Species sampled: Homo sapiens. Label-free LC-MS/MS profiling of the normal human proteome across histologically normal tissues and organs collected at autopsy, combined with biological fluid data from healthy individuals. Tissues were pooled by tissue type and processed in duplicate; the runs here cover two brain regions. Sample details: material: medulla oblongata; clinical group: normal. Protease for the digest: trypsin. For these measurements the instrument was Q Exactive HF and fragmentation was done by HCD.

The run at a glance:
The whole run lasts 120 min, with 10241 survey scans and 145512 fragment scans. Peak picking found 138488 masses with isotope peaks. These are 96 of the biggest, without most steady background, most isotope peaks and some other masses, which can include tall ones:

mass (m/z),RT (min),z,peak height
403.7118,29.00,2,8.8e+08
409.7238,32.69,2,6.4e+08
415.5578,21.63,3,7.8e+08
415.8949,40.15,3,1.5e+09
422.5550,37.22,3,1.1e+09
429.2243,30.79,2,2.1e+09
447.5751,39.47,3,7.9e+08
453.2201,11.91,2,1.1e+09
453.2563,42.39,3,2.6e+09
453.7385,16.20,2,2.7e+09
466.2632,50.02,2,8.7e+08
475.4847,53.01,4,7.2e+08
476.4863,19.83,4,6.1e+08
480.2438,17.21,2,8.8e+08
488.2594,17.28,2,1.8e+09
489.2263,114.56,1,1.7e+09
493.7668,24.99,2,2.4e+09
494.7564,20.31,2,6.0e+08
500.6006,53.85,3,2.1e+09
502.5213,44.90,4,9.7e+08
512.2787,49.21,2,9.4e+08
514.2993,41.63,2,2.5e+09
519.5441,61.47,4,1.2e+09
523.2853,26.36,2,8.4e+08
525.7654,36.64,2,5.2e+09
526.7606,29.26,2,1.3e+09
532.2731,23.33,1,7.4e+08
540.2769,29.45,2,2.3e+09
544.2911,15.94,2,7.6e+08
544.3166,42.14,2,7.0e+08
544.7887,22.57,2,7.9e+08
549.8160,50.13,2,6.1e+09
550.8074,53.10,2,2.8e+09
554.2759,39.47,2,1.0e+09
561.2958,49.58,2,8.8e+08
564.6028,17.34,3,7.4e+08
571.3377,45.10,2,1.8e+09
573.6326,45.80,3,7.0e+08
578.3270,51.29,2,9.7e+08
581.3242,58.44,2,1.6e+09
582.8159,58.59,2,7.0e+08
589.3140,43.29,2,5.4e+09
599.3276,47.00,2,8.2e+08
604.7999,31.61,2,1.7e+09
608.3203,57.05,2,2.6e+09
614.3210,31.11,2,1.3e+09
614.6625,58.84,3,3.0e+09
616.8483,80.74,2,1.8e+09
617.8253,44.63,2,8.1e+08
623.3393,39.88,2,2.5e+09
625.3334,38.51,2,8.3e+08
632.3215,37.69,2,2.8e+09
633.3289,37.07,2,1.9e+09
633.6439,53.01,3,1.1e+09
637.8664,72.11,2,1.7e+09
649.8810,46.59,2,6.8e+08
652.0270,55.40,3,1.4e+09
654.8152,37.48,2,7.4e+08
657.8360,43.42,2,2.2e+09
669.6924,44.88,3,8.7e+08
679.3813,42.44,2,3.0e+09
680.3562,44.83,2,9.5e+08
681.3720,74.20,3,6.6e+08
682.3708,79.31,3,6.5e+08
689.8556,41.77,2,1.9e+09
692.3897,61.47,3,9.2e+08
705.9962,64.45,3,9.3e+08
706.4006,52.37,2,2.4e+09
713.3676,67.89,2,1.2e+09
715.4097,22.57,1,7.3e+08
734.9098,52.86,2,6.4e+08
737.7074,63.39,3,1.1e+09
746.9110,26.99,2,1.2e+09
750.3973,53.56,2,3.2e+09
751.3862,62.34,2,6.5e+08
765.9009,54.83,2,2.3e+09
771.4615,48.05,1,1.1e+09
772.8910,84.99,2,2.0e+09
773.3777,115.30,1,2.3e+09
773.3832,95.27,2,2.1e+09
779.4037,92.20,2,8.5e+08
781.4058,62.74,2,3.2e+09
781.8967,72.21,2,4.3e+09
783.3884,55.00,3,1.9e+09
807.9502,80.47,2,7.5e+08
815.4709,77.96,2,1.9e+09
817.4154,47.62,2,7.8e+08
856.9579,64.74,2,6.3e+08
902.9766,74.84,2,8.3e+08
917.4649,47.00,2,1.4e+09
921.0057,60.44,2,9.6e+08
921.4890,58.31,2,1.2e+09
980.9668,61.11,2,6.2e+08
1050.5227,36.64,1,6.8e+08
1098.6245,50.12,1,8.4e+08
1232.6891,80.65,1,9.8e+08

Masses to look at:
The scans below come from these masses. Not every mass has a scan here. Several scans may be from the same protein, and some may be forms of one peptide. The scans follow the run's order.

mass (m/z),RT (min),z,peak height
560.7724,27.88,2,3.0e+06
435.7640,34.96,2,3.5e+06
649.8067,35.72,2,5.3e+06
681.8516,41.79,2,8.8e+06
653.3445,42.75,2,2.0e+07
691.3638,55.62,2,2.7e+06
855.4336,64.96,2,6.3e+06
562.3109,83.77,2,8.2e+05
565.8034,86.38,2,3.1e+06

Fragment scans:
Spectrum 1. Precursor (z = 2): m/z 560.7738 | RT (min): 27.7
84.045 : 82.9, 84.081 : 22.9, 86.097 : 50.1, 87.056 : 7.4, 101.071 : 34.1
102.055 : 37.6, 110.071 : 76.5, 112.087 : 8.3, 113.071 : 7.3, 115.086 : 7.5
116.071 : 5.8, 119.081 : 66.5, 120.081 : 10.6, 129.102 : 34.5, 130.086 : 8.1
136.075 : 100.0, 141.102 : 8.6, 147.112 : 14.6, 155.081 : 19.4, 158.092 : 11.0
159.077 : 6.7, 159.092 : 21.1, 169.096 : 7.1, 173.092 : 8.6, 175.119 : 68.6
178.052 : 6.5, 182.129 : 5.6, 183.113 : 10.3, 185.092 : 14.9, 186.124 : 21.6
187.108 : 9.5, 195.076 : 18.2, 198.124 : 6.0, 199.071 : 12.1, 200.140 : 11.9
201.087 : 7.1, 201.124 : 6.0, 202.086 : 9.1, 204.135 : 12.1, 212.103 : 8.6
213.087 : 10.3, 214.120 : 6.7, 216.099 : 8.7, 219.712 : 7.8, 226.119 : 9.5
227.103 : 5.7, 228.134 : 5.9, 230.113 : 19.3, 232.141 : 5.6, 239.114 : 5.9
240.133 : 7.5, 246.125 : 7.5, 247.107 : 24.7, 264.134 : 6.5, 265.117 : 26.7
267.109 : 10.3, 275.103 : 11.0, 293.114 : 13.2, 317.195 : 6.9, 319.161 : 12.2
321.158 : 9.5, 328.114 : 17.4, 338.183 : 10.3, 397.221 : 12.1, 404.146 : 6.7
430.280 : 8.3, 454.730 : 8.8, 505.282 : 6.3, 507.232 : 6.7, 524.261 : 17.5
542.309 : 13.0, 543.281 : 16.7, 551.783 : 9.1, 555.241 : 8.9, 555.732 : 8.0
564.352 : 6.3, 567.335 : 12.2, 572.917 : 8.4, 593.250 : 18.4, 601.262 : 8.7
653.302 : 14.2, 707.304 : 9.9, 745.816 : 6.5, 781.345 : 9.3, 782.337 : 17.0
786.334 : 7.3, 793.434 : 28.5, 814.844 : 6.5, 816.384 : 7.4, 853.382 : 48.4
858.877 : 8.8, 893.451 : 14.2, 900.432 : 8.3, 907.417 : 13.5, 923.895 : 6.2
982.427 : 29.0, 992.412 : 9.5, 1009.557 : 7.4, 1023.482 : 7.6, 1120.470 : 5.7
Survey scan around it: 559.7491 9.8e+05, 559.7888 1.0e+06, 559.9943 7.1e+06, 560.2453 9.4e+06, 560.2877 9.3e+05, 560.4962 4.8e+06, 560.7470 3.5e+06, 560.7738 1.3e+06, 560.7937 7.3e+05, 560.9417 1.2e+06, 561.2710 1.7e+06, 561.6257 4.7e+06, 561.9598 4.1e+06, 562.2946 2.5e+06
Marked peaks: 175.119 [y1 +R], 317.195 [y3 +AA], 430.280 [y4 +L], 567.335 [y5 +H], 793.434 [y7 +PE], 397.221 [y7++], 454.730 [y8++ +D], 1023.482 [y9 +D], 213.087 [b2 +PD], 328.114 [b3 +D], 158.092 [y1-NH3], 195.076 [b2-H2O], 786.334 [b7-H2O], 185.092 [a2], 84.045 [imm(E-H2O)], 86.097 [imm(L/I)], 102.055 [imm(E)], 110.071 [imm(H)], 112.087 [imm(R-NH3)]
Proposed peptides:
1. PDDPEHLAAR	0.99
Source protein: Lambda-crystallin homolog (CRYL1, Q9Y2S2)

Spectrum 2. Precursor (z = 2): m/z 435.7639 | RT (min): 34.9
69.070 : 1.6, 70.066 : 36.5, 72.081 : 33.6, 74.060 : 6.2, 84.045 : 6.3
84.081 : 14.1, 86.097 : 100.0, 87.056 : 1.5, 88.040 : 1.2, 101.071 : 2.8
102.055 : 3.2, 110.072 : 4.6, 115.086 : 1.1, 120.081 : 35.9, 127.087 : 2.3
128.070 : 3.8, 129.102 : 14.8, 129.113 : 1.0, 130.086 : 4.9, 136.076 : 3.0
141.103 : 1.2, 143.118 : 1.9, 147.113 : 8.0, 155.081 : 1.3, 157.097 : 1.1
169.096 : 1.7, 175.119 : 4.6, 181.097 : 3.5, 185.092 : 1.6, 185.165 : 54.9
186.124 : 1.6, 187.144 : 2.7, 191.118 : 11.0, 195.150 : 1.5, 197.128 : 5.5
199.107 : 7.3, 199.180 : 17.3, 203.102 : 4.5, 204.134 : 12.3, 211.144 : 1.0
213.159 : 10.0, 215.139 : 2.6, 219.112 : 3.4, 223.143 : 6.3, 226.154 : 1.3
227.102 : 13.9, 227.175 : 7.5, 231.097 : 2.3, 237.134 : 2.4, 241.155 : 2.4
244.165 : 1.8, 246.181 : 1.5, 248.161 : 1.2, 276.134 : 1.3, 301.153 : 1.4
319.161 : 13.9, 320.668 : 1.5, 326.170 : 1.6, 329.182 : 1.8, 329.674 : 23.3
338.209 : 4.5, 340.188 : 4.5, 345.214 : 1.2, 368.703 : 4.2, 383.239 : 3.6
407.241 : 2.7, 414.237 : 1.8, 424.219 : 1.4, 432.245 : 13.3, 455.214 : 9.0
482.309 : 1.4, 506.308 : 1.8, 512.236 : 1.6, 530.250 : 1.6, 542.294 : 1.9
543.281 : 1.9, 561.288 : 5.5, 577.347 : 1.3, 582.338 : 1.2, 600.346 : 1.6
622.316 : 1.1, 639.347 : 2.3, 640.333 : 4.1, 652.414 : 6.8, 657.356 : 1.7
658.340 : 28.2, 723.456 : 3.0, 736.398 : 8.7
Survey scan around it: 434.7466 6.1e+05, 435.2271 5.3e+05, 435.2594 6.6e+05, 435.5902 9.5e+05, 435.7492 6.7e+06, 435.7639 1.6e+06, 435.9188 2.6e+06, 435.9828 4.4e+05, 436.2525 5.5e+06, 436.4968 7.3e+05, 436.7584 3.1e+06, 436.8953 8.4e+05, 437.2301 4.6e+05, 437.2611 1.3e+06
Marked peaks: 147.113 [y1 +K], 246.181 [y2 +V], 383.239 [y3 +H], 482.309 [y4 +V], 652.414 [y6 +GL], 723.456 [y7 +A], 219.112 [b2 +FA], 276.134 [b3 +G], 129.102 [y1-H2O], 130.086 [y1-NH3], 191.118 [a2], 407.241 [internal-GLVH], 72.081 [imm(V)], 84.081 [imm(K-NH3)], 86.097 [imm(L/I)], 110.072 [imm(H)], 120.081 [imm(F)]
Proposed peptides:
1. FAGLVHVK	0.85
2. something else	0.15
Source protein: Lambda-crystallin homolog (CRYL1, Q9Y2S2)

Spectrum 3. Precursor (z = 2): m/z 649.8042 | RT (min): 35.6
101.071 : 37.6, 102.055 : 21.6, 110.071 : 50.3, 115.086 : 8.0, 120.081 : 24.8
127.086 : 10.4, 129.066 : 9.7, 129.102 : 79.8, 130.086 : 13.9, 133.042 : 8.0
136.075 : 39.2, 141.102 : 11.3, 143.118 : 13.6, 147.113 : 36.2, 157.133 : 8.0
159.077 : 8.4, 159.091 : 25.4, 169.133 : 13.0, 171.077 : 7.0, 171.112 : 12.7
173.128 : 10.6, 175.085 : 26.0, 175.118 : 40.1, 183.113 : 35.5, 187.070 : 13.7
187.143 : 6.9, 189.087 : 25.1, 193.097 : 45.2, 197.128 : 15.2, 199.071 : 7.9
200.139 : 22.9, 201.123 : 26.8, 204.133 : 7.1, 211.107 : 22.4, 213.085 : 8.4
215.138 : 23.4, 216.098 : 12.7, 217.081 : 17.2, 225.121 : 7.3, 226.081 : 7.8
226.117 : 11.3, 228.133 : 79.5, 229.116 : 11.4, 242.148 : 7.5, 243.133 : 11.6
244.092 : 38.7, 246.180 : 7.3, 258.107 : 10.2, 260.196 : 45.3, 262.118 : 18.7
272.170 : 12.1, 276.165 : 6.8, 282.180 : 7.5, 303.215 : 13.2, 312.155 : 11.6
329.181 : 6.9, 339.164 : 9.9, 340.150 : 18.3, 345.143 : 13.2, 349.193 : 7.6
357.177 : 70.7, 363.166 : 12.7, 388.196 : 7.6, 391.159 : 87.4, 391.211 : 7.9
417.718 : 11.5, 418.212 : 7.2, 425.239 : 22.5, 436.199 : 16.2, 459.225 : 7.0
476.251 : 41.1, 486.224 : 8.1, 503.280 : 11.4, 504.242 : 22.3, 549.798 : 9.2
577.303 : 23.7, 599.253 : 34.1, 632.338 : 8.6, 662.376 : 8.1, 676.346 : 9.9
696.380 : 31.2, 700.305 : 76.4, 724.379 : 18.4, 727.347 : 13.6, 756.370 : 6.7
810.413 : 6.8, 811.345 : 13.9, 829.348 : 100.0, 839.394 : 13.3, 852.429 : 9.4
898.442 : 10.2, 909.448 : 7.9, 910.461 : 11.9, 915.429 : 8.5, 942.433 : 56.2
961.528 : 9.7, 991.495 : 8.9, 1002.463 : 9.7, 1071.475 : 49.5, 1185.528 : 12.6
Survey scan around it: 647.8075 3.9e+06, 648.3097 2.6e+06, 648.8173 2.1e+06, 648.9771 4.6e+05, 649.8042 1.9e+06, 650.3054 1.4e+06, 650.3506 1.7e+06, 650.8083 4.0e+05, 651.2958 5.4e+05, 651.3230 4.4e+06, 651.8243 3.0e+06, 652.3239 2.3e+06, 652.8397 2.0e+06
Marked peaks: 175.118 [y1 +R], 276.165 [y2 +T], 436.199 [y3 +C[Carbamidomethyl]], 599.253 [y4 +Y], 700.305 [y5 +T], 829.348 [y6 +E], 942.433 [y7 +L], 1071.475 [y8 +E], 1185.528 [y9 +N], 228.133 [b2 +LN], 357.177 [b3 +E], 811.345 [y6-H2O], 211.107 [b2-NH3], 339.164 [b3-H2O], 340.150 [b3-NH3], 200.139 [a2], 329.181 [a3], 102.055 [imm(E)], 133.042 [imm(C(cam))], 136.075 [imm(Y)]
Proposed peptides:
1. LNELETYC[Carbamidomethyl]TR	0.99
Source protein: Ras-related protein Rab-18 (RAB18, Q9NP72)

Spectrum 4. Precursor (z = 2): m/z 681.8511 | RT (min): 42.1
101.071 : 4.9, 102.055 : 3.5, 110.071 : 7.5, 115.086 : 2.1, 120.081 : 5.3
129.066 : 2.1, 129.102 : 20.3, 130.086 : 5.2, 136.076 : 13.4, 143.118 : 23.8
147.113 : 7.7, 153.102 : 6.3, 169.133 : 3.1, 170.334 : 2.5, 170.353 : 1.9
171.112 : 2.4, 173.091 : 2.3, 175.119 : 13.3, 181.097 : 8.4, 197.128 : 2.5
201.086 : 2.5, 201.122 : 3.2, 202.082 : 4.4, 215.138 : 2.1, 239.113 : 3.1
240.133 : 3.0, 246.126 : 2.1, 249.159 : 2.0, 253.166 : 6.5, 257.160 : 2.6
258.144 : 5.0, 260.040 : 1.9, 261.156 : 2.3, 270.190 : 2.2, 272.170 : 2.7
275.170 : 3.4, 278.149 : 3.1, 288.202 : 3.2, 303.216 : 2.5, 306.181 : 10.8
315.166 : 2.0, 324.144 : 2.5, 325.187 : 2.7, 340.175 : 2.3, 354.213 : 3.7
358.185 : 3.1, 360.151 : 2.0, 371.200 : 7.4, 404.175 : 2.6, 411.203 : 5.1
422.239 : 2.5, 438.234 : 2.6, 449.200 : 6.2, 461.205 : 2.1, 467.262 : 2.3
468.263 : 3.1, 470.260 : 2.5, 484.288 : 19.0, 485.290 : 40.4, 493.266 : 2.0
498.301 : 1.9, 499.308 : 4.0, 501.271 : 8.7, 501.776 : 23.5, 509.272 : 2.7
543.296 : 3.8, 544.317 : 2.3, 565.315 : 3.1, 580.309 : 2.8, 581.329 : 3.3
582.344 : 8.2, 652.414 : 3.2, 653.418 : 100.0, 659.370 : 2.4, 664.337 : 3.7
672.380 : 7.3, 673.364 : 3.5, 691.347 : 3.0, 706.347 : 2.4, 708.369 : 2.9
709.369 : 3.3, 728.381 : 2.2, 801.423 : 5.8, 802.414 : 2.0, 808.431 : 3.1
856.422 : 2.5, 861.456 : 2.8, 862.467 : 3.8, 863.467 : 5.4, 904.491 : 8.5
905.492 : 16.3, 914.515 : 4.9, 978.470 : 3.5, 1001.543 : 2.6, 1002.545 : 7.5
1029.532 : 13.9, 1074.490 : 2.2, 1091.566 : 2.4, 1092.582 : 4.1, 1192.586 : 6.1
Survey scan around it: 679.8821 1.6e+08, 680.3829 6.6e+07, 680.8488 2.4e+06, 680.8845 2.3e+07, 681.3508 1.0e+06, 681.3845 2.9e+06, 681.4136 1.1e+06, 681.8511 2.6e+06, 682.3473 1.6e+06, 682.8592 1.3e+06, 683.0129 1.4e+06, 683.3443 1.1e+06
Marked peaks: 175.119 [y1 +R], 288.202 [y2 +I], 544.317 [y4 +QQ], 672.380 [y5 +Q], 801.423 [y6 +E], 914.515 [y7 +I], 1029.532 [y8 +D], 1192.586 [y9 +Y], 171.112 [b1 +[Carbamidomethyl]-L], 449.200 [b3 +YD], 270.190 [y2-H2O], 143.118 [a1], 306.181 [a2], 101.071 [imm(Q)], 102.055 [imm(E)], 136.076 [imm(Y)]
Proposed peptides:
1. [Carbamidomethyl]-LYDIEQQQIR	0.75
2. something else	0.25
Source protein: Lambda-crystallin homolog (CRYL1, Q9Y2S2), if the peptide is right

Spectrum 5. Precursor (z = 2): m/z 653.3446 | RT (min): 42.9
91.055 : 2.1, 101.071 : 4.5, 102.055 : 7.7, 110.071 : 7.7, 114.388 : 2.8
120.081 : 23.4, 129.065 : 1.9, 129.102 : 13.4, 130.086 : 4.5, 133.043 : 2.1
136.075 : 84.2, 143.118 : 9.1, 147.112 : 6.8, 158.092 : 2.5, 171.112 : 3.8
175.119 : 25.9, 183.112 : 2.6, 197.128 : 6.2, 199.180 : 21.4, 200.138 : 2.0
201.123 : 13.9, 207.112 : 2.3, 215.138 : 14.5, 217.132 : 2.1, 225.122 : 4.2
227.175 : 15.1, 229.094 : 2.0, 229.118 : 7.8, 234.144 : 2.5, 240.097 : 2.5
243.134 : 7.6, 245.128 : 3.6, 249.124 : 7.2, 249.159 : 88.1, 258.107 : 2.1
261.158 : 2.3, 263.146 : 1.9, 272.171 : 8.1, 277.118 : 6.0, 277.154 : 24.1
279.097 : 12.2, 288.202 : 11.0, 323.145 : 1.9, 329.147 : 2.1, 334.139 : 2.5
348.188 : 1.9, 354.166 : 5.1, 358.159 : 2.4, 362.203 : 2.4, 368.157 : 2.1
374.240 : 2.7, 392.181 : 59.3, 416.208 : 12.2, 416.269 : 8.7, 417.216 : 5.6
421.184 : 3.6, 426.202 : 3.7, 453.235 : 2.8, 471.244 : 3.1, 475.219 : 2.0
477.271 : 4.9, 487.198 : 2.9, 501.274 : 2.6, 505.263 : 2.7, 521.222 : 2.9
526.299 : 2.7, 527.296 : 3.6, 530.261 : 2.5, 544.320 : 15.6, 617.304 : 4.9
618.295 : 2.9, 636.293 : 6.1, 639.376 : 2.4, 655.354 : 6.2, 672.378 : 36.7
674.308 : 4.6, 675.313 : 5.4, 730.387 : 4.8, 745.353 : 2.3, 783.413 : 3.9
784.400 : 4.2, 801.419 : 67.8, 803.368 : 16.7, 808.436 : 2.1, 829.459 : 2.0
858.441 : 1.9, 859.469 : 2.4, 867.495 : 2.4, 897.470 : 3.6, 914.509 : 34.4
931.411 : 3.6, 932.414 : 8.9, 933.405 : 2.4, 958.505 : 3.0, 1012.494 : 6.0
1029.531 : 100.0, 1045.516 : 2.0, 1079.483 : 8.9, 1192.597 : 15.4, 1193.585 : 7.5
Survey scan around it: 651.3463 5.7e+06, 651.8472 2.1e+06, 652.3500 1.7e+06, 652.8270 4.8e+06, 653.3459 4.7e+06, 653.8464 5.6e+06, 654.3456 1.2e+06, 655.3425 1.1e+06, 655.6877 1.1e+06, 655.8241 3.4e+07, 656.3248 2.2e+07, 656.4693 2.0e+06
Marked peaks: 175.119 [y1 +R], 288.202 [y2 +I], 544.320 [y4 +QQ], 672.378 [y5 +Q], 801.419 [y6 +E], 914.509 [y7 +I], 1029.531 [y8 +D], 1192.597 [y9 +Y], 277.154 [b2 +LY], 392.181 [b3 +D], 505.263 [b4 +I], 158.092 [y1-NH3], 527.296 [y4-NH3], 655.354 [y5-NH3], 783.413 [y6-H2O], 784.400 [y6-NH3], 897.470 [y7-NH3], 1012.494 [y8-NH3], 249.159 [a2], 477.271 [a4], 201.123 [internal-DI-CO], 215.138 [internal-IE-CO], 225.122 [internal-IE-H2O], 229.118 [internal-DI], 240.097 [internal-EQ-H2O], 243.134 [internal-IE], 258.107 [internal-EQ], 279.097 [internal-YD], 358.159 [internal-DIE], 521.222 [internal-YDIE], 101.071 [imm(Q)], 102.055 [imm(E)], 136.075 [imm(Y)]
Proposed peptides:
1. LYDIEQQQIR	0.99
Source protein: Lambda-crystallin homolog (CRYL1, Q9Y2S2)

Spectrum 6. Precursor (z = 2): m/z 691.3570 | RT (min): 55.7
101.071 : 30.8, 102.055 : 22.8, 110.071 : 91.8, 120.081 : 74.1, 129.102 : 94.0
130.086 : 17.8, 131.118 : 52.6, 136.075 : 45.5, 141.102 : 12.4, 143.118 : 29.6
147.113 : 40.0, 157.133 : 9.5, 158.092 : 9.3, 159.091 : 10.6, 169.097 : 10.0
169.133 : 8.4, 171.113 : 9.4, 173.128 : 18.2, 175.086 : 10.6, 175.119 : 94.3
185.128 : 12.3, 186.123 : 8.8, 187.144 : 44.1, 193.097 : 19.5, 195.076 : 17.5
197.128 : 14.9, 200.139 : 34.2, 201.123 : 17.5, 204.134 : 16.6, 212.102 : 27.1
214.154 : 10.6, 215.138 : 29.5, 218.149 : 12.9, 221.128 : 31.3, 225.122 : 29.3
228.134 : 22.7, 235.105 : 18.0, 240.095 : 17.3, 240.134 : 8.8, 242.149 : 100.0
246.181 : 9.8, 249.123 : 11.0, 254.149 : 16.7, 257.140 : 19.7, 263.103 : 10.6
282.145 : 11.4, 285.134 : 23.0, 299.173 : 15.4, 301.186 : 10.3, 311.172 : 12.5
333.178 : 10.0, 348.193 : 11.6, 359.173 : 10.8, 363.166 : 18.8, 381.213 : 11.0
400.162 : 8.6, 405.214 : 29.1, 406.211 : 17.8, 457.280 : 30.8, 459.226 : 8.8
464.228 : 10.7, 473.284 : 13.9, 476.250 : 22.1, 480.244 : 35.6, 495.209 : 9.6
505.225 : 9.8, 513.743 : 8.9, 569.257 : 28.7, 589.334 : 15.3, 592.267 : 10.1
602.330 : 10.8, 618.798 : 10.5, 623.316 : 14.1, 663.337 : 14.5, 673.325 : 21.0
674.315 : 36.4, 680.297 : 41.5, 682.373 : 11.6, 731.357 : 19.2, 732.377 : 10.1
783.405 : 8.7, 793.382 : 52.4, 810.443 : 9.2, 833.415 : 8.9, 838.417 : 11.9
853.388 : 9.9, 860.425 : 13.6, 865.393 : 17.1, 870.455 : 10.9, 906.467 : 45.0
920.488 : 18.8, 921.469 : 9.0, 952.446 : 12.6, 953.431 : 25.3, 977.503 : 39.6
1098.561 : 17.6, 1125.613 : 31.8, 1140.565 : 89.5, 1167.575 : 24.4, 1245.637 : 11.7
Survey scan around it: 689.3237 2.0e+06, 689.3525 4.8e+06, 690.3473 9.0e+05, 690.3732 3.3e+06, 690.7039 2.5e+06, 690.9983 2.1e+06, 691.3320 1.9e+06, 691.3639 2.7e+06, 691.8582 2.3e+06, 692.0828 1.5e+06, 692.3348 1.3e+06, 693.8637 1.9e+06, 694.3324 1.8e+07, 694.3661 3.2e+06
Marked peaks: 175.119 [y1 +R], 464.228 [y3 +AW[Dioxidation]], 680.297 [y5 +SE], 793.382 [y6 +I], 906.467 [y7 +I], 977.503 [y8 +A], 1140.565 [y9 +Y], 242.149 [b2 +LQ], 405.214 [b3 +Y], 476.250 [b4 +A], 589.334 [b5 +I], 158.092 [y1-NH3], 225.122 [b2-NH3], 459.226 [b4-NH3], 214.154 [a2], 348.193 [internal-YAI], 363.166 [internal-QYA], 101.071 [imm(Q)], 102.055 [imm(E)], 136.075 [imm(Y)], 159.091 [imm(W)]
Proposed peptides:
1. LQYAIISEAW[Dioxidation]R	0.85
2. something else	0.15
Source protein: Lambda-crystallin homolog (CRYL1, Q9Y2S2)

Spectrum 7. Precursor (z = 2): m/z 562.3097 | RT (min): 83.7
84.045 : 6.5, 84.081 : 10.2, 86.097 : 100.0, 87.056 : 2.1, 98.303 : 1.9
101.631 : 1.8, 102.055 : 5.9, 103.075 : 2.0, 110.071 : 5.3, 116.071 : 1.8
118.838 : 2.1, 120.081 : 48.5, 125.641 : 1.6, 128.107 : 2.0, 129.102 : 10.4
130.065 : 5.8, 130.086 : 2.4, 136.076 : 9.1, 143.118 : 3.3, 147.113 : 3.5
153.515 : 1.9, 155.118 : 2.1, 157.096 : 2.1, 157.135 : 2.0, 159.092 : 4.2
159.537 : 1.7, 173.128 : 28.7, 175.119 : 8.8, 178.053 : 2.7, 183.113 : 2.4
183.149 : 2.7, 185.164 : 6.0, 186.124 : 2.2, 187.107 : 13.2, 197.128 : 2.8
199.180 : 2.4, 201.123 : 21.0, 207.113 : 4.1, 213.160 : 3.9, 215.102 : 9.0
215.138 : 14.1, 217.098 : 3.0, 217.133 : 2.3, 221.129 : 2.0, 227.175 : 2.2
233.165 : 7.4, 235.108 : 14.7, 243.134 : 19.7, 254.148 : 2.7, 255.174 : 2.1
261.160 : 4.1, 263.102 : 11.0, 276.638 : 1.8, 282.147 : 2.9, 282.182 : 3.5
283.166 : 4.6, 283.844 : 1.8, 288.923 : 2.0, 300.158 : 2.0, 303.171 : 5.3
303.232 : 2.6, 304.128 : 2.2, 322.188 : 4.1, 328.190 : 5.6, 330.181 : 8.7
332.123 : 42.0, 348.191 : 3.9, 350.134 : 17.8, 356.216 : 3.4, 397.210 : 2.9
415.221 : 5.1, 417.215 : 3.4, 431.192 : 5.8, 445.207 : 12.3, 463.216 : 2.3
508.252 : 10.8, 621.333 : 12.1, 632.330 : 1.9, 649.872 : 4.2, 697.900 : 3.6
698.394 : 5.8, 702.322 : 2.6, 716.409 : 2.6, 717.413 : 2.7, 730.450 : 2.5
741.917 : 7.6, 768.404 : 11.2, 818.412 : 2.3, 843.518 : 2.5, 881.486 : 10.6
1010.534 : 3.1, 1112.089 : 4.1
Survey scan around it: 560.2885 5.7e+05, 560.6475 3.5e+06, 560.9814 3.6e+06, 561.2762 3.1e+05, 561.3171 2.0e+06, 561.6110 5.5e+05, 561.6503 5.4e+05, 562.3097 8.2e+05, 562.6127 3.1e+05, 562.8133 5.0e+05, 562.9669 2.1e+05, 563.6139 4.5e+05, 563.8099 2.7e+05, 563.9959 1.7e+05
Marked peaks: 175.119 [y1 +R], 322.188 [y2 +F], 508.252 [y4 +GE], 621.333 [y5 +L], 768.404 [y6 +F], 881.486 [y7 +L], 1010.534 [y8 +E], 243.134 [b2 +LE], 356.216 [b3 +L], 215.138 [a2], 282.147 [internal-LGE-H2O], 300.158 [internal-LGE], 84.045 [imm(E-H2O)], 86.097 [imm(L/I)], 102.055 [imm(E)], 120.081 [imm(F)]
Proposed peptides:
1. LELFLGEFR	0.99
Source protein: Protein phosphatase 1E (PPM1E, Q8WY54)

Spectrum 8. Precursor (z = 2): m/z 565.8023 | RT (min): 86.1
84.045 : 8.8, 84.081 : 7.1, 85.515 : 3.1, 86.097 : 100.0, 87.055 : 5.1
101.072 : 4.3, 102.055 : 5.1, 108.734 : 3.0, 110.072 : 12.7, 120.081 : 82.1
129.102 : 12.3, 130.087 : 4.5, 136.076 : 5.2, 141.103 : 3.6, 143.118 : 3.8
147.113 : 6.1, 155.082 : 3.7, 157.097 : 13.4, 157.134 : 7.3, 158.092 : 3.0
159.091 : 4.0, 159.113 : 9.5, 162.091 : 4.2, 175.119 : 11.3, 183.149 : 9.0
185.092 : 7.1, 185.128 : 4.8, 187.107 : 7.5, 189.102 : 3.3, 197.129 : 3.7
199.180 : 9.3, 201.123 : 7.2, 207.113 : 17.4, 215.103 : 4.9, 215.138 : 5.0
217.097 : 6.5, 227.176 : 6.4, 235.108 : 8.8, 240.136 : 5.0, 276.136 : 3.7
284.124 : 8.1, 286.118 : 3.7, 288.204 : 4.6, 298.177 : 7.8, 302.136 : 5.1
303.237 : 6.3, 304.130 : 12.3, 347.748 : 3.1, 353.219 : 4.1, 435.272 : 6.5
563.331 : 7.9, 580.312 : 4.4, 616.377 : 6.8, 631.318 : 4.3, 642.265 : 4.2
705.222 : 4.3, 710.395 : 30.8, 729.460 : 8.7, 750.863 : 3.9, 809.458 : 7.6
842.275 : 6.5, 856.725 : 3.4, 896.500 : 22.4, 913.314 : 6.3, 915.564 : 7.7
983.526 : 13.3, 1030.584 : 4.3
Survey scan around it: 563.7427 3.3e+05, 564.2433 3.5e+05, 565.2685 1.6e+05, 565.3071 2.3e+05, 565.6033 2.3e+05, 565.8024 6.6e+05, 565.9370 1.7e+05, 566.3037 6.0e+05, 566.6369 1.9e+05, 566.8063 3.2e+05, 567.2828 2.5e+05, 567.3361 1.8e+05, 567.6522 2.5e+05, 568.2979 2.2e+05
Marked peaks: 175.119 [y1 +R], 288.204 [y2 +L], 435.272 [y3 +F], 563.331 [y4 +Q], 710.395 [y5 +F], 809.458 [y6 +V], 896.500 [y7 +S], 983.526 [y8 +S], 235.108 [b2 +FS], 158.092 [y1-NH3], 217.097 [b2-H2O], 304.130 [b3-H2O], 207.113 [a2], 159.113 [internal-SV-CO], 187.107 [internal-SV], 276.136 [internal-FQ], 84.045 [imm(Q-NH3)], 86.097 [imm(L/I)], 101.072 [imm(Q)], 120.081 [imm(F)]
Proposed peptides:
1. FSSVFQFLR	0.99
Source protein: 3-hydroxyisobutyrate dehydrogenase, mitochondrial (HIBADH, P31937)

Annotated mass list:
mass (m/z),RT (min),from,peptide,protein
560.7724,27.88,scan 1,PDDPEHLAAR,CRYL1
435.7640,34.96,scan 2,FAGLVHVK,CRYL1
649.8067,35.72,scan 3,LNELETYC[Carbamidomethyl]TR,RAB18
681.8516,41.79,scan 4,[Carbamidomethyl]-LYDIEQQQIR (uncertain),"CRYL1, if the peptide is right"
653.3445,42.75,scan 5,LYDIEQQQIR,CRYL1
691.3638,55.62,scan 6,LQYAIISEAW[Dioxidation]R,CRYL1
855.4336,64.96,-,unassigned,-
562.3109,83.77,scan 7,LELFLGEFR,PPM1E
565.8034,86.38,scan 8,FSSVFQFLR,HIBADH

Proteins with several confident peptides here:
- Scans 1, 2, 5 and 6: 4 peptides of Lambda-crystallin homolog (CRYL1, Q9Y2S2). These scans cover residues 34-43, 132-139, 198-208 and 289-298 of its 319 residues. Scan 4 may belong here too.